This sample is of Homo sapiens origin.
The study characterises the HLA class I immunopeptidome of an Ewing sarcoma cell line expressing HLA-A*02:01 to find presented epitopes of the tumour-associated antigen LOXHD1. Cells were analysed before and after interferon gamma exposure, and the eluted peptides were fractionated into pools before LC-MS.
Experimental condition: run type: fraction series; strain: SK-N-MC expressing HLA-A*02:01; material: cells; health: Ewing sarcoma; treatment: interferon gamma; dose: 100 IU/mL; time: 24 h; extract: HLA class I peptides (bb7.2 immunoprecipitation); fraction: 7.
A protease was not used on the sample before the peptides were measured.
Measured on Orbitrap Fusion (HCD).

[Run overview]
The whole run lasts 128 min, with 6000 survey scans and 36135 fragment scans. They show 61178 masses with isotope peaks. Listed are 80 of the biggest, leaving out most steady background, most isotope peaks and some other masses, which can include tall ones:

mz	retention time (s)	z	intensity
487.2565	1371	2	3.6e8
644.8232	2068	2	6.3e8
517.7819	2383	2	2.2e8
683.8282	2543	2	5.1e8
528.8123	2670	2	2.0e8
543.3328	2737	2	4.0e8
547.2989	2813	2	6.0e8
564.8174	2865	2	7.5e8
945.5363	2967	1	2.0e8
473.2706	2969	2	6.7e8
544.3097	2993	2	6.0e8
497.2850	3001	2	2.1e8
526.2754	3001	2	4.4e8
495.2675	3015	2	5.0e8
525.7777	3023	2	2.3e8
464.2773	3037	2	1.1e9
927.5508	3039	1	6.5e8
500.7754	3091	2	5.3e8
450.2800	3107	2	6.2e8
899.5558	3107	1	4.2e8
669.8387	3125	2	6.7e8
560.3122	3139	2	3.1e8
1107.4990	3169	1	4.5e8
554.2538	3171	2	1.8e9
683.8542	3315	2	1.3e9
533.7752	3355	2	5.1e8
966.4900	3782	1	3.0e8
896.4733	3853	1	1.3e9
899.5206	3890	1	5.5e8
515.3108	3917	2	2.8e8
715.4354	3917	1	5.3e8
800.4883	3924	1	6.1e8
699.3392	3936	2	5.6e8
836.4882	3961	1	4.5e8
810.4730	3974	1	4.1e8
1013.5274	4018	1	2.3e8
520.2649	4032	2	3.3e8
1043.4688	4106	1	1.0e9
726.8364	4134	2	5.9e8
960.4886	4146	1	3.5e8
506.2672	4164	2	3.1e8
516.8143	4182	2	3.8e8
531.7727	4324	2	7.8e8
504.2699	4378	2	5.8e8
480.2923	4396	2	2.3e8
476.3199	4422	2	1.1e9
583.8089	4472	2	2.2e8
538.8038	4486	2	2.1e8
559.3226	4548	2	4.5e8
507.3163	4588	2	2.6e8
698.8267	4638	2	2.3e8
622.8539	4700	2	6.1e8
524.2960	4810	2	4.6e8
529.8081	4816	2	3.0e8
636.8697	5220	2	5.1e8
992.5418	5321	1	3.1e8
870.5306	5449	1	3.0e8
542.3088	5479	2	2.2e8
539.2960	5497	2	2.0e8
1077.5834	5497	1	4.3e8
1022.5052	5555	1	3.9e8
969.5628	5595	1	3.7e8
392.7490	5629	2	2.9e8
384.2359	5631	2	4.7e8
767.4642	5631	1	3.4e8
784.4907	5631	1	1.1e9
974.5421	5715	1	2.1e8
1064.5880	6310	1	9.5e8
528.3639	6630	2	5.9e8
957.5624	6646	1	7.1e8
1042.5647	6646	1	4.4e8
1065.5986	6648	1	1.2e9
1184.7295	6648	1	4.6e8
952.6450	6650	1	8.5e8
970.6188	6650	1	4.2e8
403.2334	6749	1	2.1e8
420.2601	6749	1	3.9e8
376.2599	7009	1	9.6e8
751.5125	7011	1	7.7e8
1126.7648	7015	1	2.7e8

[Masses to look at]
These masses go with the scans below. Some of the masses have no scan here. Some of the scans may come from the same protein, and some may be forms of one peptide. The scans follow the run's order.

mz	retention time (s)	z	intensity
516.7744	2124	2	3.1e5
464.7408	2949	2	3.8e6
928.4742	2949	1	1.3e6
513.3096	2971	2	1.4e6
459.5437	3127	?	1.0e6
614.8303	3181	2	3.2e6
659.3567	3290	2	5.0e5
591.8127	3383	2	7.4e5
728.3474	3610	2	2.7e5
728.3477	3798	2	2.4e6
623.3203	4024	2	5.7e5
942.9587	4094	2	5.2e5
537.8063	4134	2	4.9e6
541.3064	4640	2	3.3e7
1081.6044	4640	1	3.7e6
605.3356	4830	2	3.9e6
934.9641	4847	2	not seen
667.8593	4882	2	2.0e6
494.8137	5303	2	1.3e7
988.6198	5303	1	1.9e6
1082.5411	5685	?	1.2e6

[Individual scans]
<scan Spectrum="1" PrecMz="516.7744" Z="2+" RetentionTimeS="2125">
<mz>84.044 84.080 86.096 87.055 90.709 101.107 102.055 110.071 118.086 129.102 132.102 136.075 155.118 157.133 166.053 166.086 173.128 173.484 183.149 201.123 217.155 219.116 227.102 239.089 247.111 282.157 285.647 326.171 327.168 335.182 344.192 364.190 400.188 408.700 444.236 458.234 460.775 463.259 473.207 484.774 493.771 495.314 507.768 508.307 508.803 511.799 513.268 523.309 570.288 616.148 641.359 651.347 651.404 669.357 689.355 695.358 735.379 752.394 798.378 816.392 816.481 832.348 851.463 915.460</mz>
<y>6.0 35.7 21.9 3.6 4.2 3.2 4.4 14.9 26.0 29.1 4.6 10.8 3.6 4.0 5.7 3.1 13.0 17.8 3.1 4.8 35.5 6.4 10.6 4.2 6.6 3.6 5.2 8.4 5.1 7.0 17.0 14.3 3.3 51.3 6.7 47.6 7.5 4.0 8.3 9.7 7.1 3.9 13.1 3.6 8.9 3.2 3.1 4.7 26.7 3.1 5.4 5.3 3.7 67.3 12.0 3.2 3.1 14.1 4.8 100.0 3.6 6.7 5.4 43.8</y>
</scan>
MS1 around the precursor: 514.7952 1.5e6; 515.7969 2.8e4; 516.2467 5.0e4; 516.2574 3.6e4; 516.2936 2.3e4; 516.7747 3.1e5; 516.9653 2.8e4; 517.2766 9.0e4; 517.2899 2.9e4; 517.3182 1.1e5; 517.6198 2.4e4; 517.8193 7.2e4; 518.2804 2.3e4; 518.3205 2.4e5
Likeliest peptide: KTNPEVM[Oxidation]VV - 99%
Peak identities: 118.09 is y1, 217.16 is y2, 364.19 is y3, 463.26 is y4, 689.36 is y6, 344.19 is b3, 570.29 is b5, 285.65 is b5²⁺, 669.36 is b6, 335.18 is b6²⁺, 816.39 is b7, 408.70 is b7²⁺, 915.46 is b8, 458.23 is b8²⁺, 327.17 is b3-NH3, 651.35 is b6-H2O, 752.39 is b7-CH4SO, 798.38 is b7-H2O, 400.19 is b7-NH3²⁺, 851.46 is b8-CH4SO, 101.11 is a1, 641.36 is a6, 484.77 is p-CH4SO²⁺, 507.77 is p-H2O²⁺, 219.12 is internal-VM[Oxidation]-CO, 227.10 is internal-PE, 247.11 is internal-VM[Oxidation], 326.17 is internal-PEV, 473.21 is internal-PEVM[Oxidation], 84.04 is immonium E-H2O, 84.08 is immonium K-NH3, 87.06 is immonium N, 102.06 is immonium E

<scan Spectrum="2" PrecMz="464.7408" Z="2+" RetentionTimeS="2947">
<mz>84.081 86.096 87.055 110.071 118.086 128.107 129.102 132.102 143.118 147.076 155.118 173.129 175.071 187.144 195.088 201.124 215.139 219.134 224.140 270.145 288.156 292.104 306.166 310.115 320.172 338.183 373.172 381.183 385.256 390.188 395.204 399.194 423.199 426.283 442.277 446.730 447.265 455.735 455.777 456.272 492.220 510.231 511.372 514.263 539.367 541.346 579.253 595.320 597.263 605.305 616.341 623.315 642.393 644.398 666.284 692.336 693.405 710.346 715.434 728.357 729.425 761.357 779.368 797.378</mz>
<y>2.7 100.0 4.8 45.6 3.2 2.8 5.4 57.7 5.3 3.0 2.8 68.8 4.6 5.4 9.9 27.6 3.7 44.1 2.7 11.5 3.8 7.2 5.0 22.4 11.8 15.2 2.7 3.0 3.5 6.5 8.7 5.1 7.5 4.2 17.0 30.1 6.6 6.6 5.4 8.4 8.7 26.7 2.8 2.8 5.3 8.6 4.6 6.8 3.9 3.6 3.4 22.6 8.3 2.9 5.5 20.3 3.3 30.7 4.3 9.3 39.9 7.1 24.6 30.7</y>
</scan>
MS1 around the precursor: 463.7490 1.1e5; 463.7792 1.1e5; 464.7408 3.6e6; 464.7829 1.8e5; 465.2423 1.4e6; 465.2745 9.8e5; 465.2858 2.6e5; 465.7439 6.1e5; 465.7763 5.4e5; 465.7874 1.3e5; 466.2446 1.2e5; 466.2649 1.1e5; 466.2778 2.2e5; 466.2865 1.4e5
Likeliest peptide: SLHGDISSL - 99%
Peak identities: 132.10 is y1, 219.13 is y2, 306.17 is y3, 728.36 is y7, 201.12 is b2, 338.18 is b3, 395.20 is b4, 510.23 is b5, 623.32 is b6, 710.35 is b7, 797.38 is b8, 399.19 is b8²⁺, 288.16 is y3-H2O, 320.17 is b3-H2O, 492.22 is b5-H2O, 605.31 is b6-H2O, 692.34 is b7-H2O, 779.37 is b8-H2O, 390.19 is b8-H2O²⁺, 173.13 is a2, 595.32 is a6, 455.74 is p-H2O²⁺, 147.08 is internal-SS-CO, 175.07 is internal-SS, 195.09 is internal-HG, 310.12 is internal-HGD, 373.17 is internal-GDIS, 423.20 is internal-LHGD, 86.10 is immonium L/I, 110.07 is immonium H

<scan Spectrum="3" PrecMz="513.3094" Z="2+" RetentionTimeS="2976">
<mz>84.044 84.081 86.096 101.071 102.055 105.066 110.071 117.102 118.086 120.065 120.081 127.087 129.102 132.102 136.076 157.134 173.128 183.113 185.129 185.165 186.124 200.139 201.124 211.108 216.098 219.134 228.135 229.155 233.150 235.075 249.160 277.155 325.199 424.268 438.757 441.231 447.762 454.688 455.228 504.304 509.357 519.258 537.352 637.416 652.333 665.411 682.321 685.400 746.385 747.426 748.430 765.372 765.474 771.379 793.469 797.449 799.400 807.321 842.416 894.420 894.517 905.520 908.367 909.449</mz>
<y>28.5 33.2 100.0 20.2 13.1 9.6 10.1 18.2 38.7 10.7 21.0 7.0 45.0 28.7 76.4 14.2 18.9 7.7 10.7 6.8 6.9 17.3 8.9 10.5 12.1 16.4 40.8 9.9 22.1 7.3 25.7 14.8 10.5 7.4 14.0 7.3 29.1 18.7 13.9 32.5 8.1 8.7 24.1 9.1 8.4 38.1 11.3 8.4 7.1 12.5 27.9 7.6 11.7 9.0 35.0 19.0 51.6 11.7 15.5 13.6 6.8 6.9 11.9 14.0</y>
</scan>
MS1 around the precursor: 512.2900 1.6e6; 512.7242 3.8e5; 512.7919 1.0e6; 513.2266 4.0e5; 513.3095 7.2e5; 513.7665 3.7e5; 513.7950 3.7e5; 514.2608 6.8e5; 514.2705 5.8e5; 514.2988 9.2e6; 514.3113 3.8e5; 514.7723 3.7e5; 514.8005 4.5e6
Likeliest peptide: APRVLQQTL - 90%
Peak identities: 132.10 is y1, 233.15 is y2, 325.20 is b3, 424.27 is b4, 537.35 is b5, 665.41 is b6, 793.47 is b7, 894.52 is b8, 447.76 is b8²⁺, 438.76 is b8-H2O²⁺, 509.36 is a5, 637.42 is a6, 765.47 is a7, 504.30 is p-H2O²⁺, 84.04 is immonium Q-NH3, 86.10 is immonium L/I, 101.07 is immonium Q

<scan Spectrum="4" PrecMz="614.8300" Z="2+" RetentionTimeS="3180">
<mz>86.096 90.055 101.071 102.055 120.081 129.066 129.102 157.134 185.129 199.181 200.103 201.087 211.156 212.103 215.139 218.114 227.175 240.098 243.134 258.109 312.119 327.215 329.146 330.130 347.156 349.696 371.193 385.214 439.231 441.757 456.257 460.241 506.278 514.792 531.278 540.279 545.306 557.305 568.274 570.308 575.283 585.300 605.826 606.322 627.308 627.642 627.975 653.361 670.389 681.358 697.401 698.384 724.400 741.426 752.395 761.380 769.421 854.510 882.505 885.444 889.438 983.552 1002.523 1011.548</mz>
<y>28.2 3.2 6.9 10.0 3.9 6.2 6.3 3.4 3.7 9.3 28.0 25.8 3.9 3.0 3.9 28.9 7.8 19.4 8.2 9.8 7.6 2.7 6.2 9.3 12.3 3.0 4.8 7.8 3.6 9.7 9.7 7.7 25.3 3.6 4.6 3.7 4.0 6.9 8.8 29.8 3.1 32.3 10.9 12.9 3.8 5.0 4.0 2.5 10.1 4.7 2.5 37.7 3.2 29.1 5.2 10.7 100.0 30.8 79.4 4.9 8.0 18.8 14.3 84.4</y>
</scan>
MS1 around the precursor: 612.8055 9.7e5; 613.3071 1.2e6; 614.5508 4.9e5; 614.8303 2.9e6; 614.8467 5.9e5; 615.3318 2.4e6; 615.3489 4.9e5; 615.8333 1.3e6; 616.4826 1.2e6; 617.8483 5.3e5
Likeliest peptide: RVAEELALEQA - 99%
Peak identities: 90.06 is y1, 218.11 is y2, 347.16 is y3, 460.24 is y4, 531.28 is y5, 327.22 is b3, 456.26 is b4, 585.30 is b5, 698.38 is b6, 349.70 is b6²⁺, 769.42 is b7, 385.21 is b7²⁺, 882.51 is b8, 441.76 is b8²⁺, 1011.55 is b9, 506.28 is b9²⁺, 570.31 is b10²⁺, 200.10 is y2-H2O, 201.09 is y2-NH3, 329.15 is y3-H2O, 330.13 is y3-NH3, 439.23 is b4-NH3, 568.27 is b5-NH3, 681.36 is b6-NH3, 752.40 is b7-NH3, 557.31 is a5, 670.39 is a6, 741.43 is a7, 854.51 is a8, 983.55 is a9, 605.83 is p-H2O²⁺, 606.32 is p-NH3²⁺, 157.13 is internal-LA-CO, 185.13 is internal-LA, 215.14 is internal-EL-CO, 240.10 is internal-EQ-H2O, 243.13 is internal-EL, 258.11 is internal-EQ, 371.19 is internal-LEQ, 86.10 is immonium L/I, 101.07 is immonium Q, 102.06 is immonium E

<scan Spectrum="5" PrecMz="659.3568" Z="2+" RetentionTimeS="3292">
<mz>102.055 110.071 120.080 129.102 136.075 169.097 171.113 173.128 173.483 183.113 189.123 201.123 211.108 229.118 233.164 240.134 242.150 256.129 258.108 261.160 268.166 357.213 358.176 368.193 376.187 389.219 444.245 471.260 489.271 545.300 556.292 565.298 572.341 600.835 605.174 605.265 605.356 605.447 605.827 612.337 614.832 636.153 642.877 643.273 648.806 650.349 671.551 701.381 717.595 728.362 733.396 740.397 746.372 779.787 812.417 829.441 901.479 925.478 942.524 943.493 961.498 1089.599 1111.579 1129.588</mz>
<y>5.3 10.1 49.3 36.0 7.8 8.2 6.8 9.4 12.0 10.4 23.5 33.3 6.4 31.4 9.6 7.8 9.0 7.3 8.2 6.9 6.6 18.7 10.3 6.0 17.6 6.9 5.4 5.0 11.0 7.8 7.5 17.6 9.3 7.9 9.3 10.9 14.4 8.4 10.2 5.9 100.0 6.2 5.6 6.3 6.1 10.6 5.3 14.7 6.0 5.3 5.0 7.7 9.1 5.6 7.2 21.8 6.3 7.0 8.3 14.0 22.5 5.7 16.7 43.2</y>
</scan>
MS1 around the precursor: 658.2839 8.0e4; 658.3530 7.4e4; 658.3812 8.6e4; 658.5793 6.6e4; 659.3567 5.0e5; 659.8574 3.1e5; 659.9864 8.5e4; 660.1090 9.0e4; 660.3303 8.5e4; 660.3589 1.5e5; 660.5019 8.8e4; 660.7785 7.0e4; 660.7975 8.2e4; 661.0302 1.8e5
Likeliest peptide: EVFLQEKSPAVA - 99%
Peak identities: 189.12 is y2, 357.21 is y4, 444.25 is y5, 572.34 is y6, 701.38 is y7, 829.44 is y8, 942.52 is y9, 1089.60 is y10, 545.30 is y10²⁺, 229.12 is b2, 376.19 is b3, 489.27 is b4, 746.37 is b6, 961.50 is b8, 1129.59 is b10, 565.30 is b10²⁺, 614.83 is b11²⁺, 171.11 is y2-H2O, 242.15 is y3-H2O, 812.42 is y8-NH3, 211.11 is b2-H2O, 358.18 is b3-H2O, 471.26 is b4-H2O, 728.36 is b6-H2O, 943.49 is b8-H2O, 1111.58 is b10-H2O, 556.29 is b10-H2O²⁺, 605.83 is b11-H2O²⁺, 102.06 is a1, 201.12 is a2, 650.35 is p-H2O²⁺, 169.10 is internal-PA, 233.16 is internal-FL-CO, 256.13 is internal-SPA, 258.11 is internal-QE, 261.16 is internal-FL, 268.17 is internal-PAV, 389.22 is internal-FLQ, 120.08 is immonium F

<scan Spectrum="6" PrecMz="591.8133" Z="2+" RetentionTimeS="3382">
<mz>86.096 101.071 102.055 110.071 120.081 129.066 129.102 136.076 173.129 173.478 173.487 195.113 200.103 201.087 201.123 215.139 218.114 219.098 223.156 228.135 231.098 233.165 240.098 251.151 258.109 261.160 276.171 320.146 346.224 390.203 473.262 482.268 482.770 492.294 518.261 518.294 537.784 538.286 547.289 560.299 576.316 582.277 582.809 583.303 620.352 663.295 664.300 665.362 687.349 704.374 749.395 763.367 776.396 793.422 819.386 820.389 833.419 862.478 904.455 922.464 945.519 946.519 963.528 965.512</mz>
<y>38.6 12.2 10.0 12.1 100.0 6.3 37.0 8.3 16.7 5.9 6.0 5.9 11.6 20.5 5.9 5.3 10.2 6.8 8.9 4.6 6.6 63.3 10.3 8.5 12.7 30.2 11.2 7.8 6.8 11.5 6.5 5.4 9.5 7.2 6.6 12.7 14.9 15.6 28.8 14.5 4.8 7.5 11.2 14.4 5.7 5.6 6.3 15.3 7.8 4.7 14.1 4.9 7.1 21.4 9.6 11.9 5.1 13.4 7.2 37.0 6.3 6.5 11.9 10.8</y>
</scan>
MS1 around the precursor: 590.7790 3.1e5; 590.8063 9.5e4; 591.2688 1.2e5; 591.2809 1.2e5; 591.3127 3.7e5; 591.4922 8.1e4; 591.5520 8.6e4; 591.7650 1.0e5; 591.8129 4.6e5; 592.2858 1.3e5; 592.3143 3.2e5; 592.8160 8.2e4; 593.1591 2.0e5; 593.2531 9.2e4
Likeliest peptide: FLEQFKTAQA - 99%
Peak identities: 218.11 is y2, 518.29 is y5, 665.36 is y6, 922.46 is y8, 261.16 is b2, 390.20 is b3, 518.26 is b4, 793.42 is b6, 965.51 is b8, 547.29 is b9²⁺, 200.10 is y2-H2O, 201.09 is y2-NH3, 904.46 is y8-H2O, 776.40 is b6-NH3, 538.29 is b9-H2O²⁺, 233.17 is a2, 582.81 is p-H2O²⁺, 583.30 is p-NH3²⁺, 240.10 is internal-EQ-H2O, 258.11 is internal-EQ, 276.17 is internal-FK, 86.10 is immonium L/I, 101.07 is immonium Q, 102.06 is immonium E, 120.08 is immonium F
Likely co-fragmented peptide: HLLQQELTEA (2+, m/z 591.31): 219.10 is y2, 251.15 is b2, 320.15 is y3, 492.29 is b4, 620.35 is b5, 749.40 is b6, 862.48 is b7, 963.53 is b8

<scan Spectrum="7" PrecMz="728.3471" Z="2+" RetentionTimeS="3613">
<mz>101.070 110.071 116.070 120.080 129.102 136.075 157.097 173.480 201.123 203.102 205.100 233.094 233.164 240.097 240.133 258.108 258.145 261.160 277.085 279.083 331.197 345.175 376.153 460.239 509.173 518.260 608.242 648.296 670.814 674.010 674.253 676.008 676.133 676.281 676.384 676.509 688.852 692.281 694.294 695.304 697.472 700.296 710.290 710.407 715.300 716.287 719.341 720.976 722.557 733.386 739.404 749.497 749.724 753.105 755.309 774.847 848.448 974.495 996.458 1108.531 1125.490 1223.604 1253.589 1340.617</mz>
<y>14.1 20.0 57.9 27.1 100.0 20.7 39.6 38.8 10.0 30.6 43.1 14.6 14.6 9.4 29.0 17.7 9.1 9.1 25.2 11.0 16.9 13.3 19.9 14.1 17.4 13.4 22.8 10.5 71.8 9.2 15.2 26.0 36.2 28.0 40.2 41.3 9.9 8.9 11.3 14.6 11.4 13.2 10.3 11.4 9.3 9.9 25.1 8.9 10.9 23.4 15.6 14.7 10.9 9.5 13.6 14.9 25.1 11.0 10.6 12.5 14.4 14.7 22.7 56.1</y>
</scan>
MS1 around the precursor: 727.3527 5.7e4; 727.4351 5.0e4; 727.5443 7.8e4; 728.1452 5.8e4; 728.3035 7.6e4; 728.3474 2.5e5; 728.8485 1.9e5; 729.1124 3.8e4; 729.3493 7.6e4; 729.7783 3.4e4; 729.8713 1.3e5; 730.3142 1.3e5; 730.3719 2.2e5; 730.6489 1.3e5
Likeliest peptide: TMM[Oxidation]EVFLQEKSP - 99%
Peak identities: 116.07 is y1, 203.10 is y2, 331.20 is y3, 460.24 is y4, 848.45 is y7, 1223.60 is y10, 233.09 is b2, 509.17 is b4, 608.24 is b5, 755.31 is b6, 996.46 is b8, 1125.49 is b9, 1253.59 is b10, 1340.62 is b11, 670.81 is b11²⁺, 205.10 is a2, 719.34 is p-H2O²⁺, 345.18 is internal-EKS, 376.15 is internal-M[Oxidation]EV, 518.26 is internal-FLQE, 101.07 is immonium Q, 120.08 is immonium F

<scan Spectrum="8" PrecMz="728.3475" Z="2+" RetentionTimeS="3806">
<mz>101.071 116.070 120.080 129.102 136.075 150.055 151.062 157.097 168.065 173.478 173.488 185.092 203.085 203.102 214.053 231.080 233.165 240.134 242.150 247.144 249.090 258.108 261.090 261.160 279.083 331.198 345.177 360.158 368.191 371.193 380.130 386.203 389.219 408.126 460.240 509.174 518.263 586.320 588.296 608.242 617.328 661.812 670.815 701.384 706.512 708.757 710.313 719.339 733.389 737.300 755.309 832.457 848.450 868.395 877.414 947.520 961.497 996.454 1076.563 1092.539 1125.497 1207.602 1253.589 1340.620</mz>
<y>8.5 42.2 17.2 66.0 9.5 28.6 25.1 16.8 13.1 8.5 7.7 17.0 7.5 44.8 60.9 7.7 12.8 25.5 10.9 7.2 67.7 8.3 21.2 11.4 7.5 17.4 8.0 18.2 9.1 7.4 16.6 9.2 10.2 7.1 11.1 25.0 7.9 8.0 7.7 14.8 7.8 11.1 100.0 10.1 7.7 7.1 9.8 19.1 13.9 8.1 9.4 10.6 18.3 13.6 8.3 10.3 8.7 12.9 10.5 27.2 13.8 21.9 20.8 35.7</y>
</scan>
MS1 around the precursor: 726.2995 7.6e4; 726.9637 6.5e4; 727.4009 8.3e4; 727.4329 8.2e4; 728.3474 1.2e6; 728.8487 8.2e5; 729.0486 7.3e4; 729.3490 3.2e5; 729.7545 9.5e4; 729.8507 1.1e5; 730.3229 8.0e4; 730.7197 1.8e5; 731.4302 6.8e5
The same precursor as scan 7, but 3 min later. A modification may sit on another residue here, which would move the fragments between the two sites. Shared peaks include that scan's b10, b11, b11²⁺, y1, y2, y3, y4 and y7.
Likeliest peptide: TM[Oxidation]MEVFLQEKSP - 99%
Peak identities: 116.07 is y1, 203.10 is y2, 331.20 is y3, 460.24 is y4, 588.30 is y5, 701.38 is y6, 848.45 is y7, 947.52 is y8, 1076.56 is y9, 1207.60 is y10, 249.09 is b2, 380.13 is b3, 509.17 is b4, 608.24 is b5, 755.31 is b6, 868.40 is b7, 996.45 is b8, 1125.50 is b9, 1253.59 is b10, 1340.62 is b11, 670.82 is b11²⁺, 185.09 is y2-H2O, 231.08 is b2-H2O, 737.30 is b6-H2O, 661.81 is b11-H2O²⁺, 719.34 is p-H2O²⁺, 233.17 is internal-FL-CO, 242.15 is internal-LQ, 247.14 is internal-VF, 258.11 is internal-QE, 261.09 is internal-ME, 261.16 is internal-FL, 279.08 is internal-M[Oxidation]M, 345.18 is internal-EKS, 360.16 is internal-MEV, 368.19 is internal-QEK-H2O, 371.19 is internal-LQE, 386.20 is internal-QEK, 389.22 is internal-FLQ, 408.13 is internal-M[Oxidation]ME, 518.26 is internal-FLQE, 101.07 is immonium Q, 120.08 is immonium F

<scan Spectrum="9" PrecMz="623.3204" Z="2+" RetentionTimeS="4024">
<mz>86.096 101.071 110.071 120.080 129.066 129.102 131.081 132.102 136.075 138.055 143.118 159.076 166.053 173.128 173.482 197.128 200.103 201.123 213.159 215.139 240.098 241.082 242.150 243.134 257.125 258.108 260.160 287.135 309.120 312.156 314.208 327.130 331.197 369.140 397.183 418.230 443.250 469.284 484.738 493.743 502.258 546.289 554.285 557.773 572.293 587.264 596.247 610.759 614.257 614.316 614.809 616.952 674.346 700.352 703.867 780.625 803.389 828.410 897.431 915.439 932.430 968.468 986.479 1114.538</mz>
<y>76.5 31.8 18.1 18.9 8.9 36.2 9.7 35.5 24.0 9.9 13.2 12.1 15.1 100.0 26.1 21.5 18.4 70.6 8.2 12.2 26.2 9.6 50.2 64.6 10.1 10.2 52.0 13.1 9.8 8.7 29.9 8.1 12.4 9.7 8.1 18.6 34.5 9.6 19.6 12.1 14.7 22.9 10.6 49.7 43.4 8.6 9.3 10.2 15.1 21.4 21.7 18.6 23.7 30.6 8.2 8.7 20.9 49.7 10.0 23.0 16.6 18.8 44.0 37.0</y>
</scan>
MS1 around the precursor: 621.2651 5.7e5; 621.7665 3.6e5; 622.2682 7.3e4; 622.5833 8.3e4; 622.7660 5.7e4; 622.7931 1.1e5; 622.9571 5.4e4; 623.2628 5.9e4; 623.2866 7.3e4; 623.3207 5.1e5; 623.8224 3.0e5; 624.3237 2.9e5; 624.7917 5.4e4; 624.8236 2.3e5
Likeliest peptide: SLLEEQQSAQL - 99%
Peak identities: 132.10 is y1, 260.16 is y2, 331.20 is y3, 418.23 is y4, 546.29 is y5, 674.35 is y6, 803.39 is y7, 932.43 is y8, 201.12 is b2, 314.21 is b3, 443.25 is b4, 572.29 is b5, 700.35 is b6, 828.41 is b7, 915.44 is b8, 986.48 is b9, 1114.54 is b10, 242.15 is y2-H2O, 243.13 is y2-NH3, 554.29 is b5-H2O, 897.43 is b8-H2O, 968.47 is b9-H2O, 173.13 is a2, 614.32 is p-H2O²⁺, 614.81 is p-NH3²⁺, 131.08 is internal-SA-CO, 159.08 is internal-SA, 200.10 is internal-AQ, 240.10 is internal-EQ-H2O, 257.13 is internal-QQ, 258.11 is internal-EQ, 287.14 is internal-QSA, 86.10 is immonium L/I, 101.07 is immonium Q

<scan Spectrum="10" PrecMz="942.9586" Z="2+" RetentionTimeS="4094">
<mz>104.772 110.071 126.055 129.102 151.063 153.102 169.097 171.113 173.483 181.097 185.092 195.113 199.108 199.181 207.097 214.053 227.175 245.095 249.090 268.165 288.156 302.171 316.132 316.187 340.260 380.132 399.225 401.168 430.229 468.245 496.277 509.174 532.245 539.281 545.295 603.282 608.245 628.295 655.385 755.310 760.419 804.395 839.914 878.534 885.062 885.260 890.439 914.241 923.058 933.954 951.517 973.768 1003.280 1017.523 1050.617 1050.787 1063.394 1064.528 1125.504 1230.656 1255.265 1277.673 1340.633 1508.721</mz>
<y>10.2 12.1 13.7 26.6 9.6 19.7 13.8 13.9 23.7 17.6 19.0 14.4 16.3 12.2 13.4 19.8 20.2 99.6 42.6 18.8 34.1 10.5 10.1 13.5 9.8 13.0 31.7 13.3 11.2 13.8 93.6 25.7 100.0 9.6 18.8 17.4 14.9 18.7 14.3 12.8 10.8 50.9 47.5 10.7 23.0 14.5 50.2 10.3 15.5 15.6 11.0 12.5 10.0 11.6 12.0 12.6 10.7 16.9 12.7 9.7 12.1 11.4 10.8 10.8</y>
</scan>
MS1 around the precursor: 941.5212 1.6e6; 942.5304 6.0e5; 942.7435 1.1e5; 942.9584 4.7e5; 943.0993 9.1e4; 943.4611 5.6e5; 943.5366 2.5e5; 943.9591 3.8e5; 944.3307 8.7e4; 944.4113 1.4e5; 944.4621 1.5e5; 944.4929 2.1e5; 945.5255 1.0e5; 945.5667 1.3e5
Against scan 8, the neutral mass is about 429.22 Da heavier. Shared peaks include that scan's b2, b3, b4, b5, b6, b9 and b11. Moved by the same mass: scan 8's y1 to 545.30 (y6 here), y3 to 760.42 (y8 here), y5 to 1017.52 (y10 here), y7 to 1277.67 (y12 here).
Likeliest peptide: TM[Oxidation]MEVFLQEKSPAVATS - 95%
Peak identities: 207.10 is y2, 545.30 is y6, 760.42 is y8, 1017.52 is y10, 1277.67 is y12, 249.09 is b2, 380.13 is b3, 509.17 is b4, 608.25 is b5, 755.31 is b6, 1125.50 is b9, 1340.63 is b11, 1508.72 is b13, 804.40 is b14²⁺, 839.91 is b15²⁺, 890.44 is b16²⁺, 430.23 is y5-H2O, 185.09 is b2-CH4SO, 316.13 is b3-CH4SO, 933.95 is p-H2O²⁺, 268.17 is internal-PAV

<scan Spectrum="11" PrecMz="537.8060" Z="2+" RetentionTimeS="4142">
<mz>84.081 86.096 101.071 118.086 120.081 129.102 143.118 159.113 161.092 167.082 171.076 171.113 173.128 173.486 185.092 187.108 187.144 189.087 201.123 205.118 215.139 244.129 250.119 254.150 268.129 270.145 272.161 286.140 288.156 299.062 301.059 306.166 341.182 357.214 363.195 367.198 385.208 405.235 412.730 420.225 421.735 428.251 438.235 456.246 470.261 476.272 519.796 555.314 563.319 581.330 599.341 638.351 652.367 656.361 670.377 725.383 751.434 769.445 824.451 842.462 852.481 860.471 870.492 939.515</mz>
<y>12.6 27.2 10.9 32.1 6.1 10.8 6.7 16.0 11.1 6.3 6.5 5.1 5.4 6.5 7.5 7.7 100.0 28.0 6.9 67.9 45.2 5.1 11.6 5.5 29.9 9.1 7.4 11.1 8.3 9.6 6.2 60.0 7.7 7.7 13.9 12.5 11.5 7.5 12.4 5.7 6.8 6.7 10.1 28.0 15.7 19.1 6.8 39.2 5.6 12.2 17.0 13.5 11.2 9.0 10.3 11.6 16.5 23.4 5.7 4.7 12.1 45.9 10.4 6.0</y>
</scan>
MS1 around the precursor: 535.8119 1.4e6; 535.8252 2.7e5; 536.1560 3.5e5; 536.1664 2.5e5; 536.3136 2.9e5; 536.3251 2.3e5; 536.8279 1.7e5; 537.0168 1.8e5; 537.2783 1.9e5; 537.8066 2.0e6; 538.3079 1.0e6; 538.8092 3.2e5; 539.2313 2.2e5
Likeliest peptide: TLPSTVAVTSV - 99%
Peak identities: 118.09 is y1, 205.12 is y2, 306.17 is y3, 405.24 is y4, 476.27 is y5, 860.47 is y9, 215.14 is b2, 599.34 is b6, 670.38 is b7, 769.45 is b8, 870.49 is b9, 187.11 is y2-H2O, 288.16 is y3-H2O, 842.46 is y9-H2O, 581.33 is b6-H2O, 652.37 is b7-H2O, 751.43 is b8-H2O, 852.48 is b9-H2O, 939.52 is b10-H2O, 187.14 is a2, 143.12 is internal-VA-CO, 161.09 is internal-ST-CO, 167.08 is internal-PS-H2O, 171.08 is internal-ST-H2O, 171.11 is internal-VA, 173.13 is internal-TV-CO, 185.09 is internal-PS, 189.09 is internal-ST, 201.12 is internal-TV, 254.15 is internal-TVA-H2O, 268.13 is internal-PST-H2O, 272.16 is internal-TVA, 286.14 is internal-PST, 385.21 is internal-PSTV, 456.25 is internal-PSTVA, 555.31 is internal-PSTVAV, 86.10 is immonium L/I

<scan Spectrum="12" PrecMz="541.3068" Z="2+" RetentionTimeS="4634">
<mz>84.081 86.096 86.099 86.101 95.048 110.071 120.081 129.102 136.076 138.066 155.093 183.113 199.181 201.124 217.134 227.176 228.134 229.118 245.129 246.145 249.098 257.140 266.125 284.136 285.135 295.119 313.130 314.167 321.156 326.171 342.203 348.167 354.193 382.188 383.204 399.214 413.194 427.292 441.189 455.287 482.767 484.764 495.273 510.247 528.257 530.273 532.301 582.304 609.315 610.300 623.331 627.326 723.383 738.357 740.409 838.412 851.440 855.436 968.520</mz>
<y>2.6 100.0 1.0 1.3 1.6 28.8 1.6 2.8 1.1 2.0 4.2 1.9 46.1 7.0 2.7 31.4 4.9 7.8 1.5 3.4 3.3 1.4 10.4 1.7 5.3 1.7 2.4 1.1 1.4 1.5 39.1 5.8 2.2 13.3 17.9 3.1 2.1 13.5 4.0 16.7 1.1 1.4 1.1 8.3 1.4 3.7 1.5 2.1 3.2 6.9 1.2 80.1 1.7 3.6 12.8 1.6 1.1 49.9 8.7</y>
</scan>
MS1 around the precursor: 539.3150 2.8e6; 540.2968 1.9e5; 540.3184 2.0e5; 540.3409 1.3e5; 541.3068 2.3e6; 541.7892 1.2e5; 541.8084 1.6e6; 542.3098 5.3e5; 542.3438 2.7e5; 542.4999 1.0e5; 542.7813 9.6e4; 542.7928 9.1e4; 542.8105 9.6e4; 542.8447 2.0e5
Likeliest peptide: ILDIPFHQV - 99%
Peak identities: 246.15 is y2, 383.20 is y3, 530.27 is y4, 627.33 is y5, 314.17 is y5²⁺, 740.41 is y6, 855.44 is y7, 968.52 is y8, 484.76 is y8²⁺, 227.18 is b2, 342.20 is b3, 455.29 is b4, 482.77 is b8²⁺, 228.13 is y2-H2O, 229.12 is y2-NH3, 610.30 is y5-NH3, 723.38 is y6-NH3, 838.41 is y7-NH3, 199.18 is a2, 427.29 is a4, 532.30 is p-H2O²⁺, 217.13 is internal-PF-CO, 245.13 is internal-PF, 257.14 is internal-FH-CO, 266.13 is internal-HQ, 285.14 is internal-FH, 326.17 is internal-DIP, 382.19 is internal-PFH, 413.19 is internal-FHQ, 495.27 is internal-IPFH, 510.25 is internal-PFHQ, 86.10 is immonium L/I, 110.07 is immonium H, 120.08 is immonium F

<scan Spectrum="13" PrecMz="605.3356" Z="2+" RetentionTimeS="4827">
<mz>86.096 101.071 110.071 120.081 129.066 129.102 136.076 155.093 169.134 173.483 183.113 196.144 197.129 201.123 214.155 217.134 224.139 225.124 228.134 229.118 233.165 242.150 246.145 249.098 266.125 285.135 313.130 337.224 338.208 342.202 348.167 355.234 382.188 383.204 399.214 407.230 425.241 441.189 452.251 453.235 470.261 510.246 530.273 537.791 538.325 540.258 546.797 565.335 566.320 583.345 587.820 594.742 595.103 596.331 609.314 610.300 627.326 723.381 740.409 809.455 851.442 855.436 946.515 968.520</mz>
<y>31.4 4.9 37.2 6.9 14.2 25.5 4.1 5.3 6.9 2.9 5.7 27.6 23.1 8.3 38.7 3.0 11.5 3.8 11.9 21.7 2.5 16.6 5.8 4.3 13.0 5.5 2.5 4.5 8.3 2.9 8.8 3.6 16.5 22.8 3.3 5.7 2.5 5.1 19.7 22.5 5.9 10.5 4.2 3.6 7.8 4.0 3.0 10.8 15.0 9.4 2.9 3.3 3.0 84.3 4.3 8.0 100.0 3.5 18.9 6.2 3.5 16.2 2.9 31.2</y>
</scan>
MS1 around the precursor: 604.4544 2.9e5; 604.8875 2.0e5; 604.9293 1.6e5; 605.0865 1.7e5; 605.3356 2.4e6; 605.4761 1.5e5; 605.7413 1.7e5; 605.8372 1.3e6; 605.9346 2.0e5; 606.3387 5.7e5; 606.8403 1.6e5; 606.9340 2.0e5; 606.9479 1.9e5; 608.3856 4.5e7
Compared with scan 12, this peptide measures about 128.06 Da heavier. The peaks in common include scan 12's y2, y3, y4, y5, y6, y7 and y8. Moved by the same mass, divided by the ion's charge: that scan's b2 to 355.23 (b3 here), b3 to 470.26 (b4 here), b4 to 583.35 (b5 here), b8²⁺ to 546.80 (b9²⁺ here).
Likeliest peptide: QILDIPFHQV - 99%
Peak identities: 246.15 is y2, 383.20 is y3, 530.27 is y4, 627.33 is y5, 740.41 is y6, 855.44 is y7, 968.52 is y8, 242.15 is b2, 355.23 is b3, 470.26 is b4, 583.35 is b5, 546.80 is b9²⁺, 228.13 is y2-H2O, 229.12 is y2-NH3, 610.30 is y5-NH3, 723.38 is y6-NH3, 224.14 is b2-H2O, 225.12 is b2-NH3, 337.22 is b3-H2O, 338.21 is b3-NH3, 452.25 is b4-H2O, 453.24 is b4-NH3, 565.34 is b5-H2O, 566.32 is b5-NH3, 809.46 is b7-H2O, 946.52 is b8-H2O, 537.79 is b9-H2O²⁺, 101.07 is a1, 214.16 is a2, 596.33 is p-H2O²⁺, 266.13 is internal-HQ, 285.14 is internal-FH, 342.20 is internal-ILD, 382.19 is internal-PFH, 510.25 is internal-PFHQ, 86.10 is immonium L/I, 110.07 is immonium H, 120.08 is immonium F

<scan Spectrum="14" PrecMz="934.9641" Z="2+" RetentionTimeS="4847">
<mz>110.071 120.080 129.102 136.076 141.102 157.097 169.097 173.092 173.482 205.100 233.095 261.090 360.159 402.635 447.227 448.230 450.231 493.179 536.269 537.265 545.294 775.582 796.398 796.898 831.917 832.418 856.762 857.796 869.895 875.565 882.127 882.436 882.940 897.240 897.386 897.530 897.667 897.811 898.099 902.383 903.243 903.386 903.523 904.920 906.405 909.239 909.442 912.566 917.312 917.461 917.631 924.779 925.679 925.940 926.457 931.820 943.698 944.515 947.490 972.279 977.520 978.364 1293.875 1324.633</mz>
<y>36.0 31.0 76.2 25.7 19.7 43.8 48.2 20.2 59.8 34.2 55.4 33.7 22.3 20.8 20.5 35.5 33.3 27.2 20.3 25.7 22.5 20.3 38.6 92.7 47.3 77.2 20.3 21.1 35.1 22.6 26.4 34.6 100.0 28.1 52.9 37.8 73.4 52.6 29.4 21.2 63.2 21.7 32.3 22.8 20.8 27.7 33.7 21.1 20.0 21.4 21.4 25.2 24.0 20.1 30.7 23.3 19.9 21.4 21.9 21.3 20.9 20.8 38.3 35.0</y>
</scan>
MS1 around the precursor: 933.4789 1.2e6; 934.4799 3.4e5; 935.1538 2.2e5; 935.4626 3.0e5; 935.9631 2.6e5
Relative to scan 10, the neutral mass is about 15.99 Da lighter. Recurring here: that scan's y6. Moved by the same mass, divided by the ion's charge: that scan's b2 to 233.10, b4 to 493.18, b11 to 1324.63, b14²⁺ to 796.40, b15²⁺ to 831.92.
Likeliest peptide: TMMEVFLQEKSPAVATS - 90%
Peak identities: 545.29 is y6, 233.10 is b2, 493.18 is b4, 1324.63 is b11, 796.40 is b14²⁺, 831.92 is b15²⁺, 882.44 is b16²⁺, 205.10 is a2, 926.46 is p-NH3²⁺, 120.08 is immonium F, 832.42 is b15²⁺+i

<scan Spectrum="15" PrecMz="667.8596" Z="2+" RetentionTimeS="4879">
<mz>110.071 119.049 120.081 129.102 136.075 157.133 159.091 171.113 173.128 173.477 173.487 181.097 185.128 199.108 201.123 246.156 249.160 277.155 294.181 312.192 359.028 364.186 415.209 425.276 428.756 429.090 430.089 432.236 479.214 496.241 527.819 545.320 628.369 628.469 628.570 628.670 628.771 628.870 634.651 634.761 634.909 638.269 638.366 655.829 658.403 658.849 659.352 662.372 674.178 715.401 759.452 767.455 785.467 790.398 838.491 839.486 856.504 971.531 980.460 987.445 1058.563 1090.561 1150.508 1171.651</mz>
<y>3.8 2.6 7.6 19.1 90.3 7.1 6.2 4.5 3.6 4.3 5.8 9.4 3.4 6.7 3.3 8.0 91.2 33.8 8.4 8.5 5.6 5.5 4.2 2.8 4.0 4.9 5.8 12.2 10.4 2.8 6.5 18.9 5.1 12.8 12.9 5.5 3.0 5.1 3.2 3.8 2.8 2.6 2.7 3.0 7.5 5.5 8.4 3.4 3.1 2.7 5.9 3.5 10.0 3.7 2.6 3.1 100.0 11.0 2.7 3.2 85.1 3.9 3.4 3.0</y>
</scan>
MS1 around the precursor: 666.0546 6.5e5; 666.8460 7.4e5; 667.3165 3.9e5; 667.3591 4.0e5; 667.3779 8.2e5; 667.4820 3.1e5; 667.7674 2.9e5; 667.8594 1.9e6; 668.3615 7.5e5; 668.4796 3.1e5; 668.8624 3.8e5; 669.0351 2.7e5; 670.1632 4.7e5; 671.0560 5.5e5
Likeliest peptide: YISDPTILWRA - 99%
Peak identities: 246.16 is y2, 432.24 is y3, 545.32 is y4, 658.40 is y5, 759.45 is y6, 856.50 is y7, 428.76 is y7²⁺, 971.53 is y8, 1058.56 is y9, 1171.65 is y10, 277.16 is b2, 364.19 is b3, 479.21 is b4, 790.40 is b7, 415.21 is y3-NH3, 838.49 is y7-H2O, 249.16 is a2, 658.85 is p-H2O²⁺, 659.35 is p-NH3²⁺, 171.11 is internal-PT-CO, 173.13 is internal-IS-CO, 181.10 is internal-PT-H2O, 199.11 is internal-PT, 201.12 is internal-IS, 294.18 is internal-PTI-H2O, 312.19 is internal-PTI, 425.28 is internal-PTIL, 767.46 is internal-PTILWR, 136.08 is immonium Y, 159.09 is immonium W

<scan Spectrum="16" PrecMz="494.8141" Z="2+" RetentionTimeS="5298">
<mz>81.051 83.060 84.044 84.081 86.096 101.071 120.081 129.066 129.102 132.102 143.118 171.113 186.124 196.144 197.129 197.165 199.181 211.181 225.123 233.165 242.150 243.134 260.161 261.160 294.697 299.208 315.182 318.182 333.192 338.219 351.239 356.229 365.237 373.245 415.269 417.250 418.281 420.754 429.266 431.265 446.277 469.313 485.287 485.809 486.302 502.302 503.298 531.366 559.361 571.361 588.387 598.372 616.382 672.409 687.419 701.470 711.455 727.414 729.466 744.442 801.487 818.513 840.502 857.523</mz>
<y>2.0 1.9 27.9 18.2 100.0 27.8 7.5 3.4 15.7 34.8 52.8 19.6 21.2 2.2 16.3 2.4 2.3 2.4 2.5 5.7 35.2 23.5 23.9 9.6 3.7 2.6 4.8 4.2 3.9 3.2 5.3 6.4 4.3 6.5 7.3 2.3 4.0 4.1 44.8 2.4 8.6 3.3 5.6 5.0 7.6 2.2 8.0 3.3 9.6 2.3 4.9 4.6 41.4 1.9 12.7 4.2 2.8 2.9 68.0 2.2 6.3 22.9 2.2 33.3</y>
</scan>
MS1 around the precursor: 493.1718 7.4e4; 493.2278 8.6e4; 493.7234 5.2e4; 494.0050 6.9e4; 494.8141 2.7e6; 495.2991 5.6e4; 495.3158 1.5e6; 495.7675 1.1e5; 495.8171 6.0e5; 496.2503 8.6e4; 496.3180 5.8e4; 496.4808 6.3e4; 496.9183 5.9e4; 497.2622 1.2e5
Likeliest peptide: GLGKFLIQI - 98%
Peak identities: 132.10 is y1, 260.16 is y2, 373.25 is y3, 818.51 is y7, 171.11 is b2, 356.23 is b4, 503.30 is b5, 616.38 is b6, 729.47 is b7, 365.24 is b7²⁺, 857.52 is b8, 429.27 is b8²⁺, 242.15 is y2-H2O, 243.13 is y2-NH3, 801.49 is y7-NH3, 338.22 is b4-H2O, 485.29 is b5-H2O, 598.37 is b6-H2O, 711.46 is b7-H2O, 840.50 is b8-NH3, 420.75 is b8-NH3²⁺, 143.12 is a2, 588.39 is a6, 701.47 is a7, 485.81 is p-H2O²⁺, 486.30 is p-NH3²⁺, 186.12 is internal-GK, 233.17 is internal-FL-CO, 261.16 is internal-FL, 299.21 is internal-LGK, 333.19 is internal-GKF, 446.28 is internal-LGKF, 502.30 is internal-FLIQ, 84.04 is immonium Q-NH3, 84.08 is immonium K-NH3, 86.10 is immonium L/I, 101.07 is immonium Q, 120.08 is immonium F

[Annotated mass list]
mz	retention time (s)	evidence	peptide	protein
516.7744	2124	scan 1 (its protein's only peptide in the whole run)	KTNPEVM[Oxidation]VV	CDCA7L (rests on one peptide)
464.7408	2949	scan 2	SLHGDISSL	NUP214
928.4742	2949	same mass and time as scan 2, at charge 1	SLHGDISSL	NUP214
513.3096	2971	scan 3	APRVLQQTL	IPO7
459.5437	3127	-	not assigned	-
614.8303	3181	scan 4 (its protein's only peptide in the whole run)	RVAEELALEQA	CHCHD3 (rests on one peptide)
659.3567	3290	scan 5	EVFLQEKSPAVA	UBAP2L
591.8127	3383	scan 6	FLEQFKTAQA	UBAP2L
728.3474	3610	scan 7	TMM[Oxidation]EVFLQEKSP	UBAP2L
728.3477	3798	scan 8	TM[Oxidation]MEVFLQEKSP	UBAP2L
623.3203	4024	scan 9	SLLEEQQSAQL	NUP214
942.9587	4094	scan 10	TM[Oxidation]MEVFLQEKSPAVATS	UBAP2L
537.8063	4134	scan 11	TLPSTVAVTSV	NUP214
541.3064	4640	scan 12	ILDIPFHQV	TRMU
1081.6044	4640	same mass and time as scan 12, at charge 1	ILDIPFHQV	TRMU
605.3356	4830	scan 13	QILDIPFHQV	TRMU
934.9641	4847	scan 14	TMMEVFLQEKSPAVATS	UBAP2L
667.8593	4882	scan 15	YISDPTILWRA	TRAM1
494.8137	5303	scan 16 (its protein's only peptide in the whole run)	GLGKFLIQI	NAA40 (rests on one peptide)
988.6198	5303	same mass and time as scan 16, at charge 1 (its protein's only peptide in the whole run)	GLGKFLIQI	NAA40 (rests on one peptide)
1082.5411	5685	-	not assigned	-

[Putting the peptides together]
- Scans 2, 9 and 11: 3 peptides of Nuclear pore complex protein Nup214 (NUP214, P35658). These scans cover residues 188-198, 760-768 and 1516-1526 of its 2090 residues.
- Scans 5, 6, 7, 8, 10 and 14: 4 peptides of Ubiquitin-associated protein 2-like (UBAP2L, Q14157). These scans cover residues 362-371 and 429-445 of its 1087 residues.
- Scans 12 and 13: 2 peptides of Mitochondrial tRNA-specific 2-thiouridylase 1 (TRMU, O75648). These scans cover residues 62-71 of its 421 residues.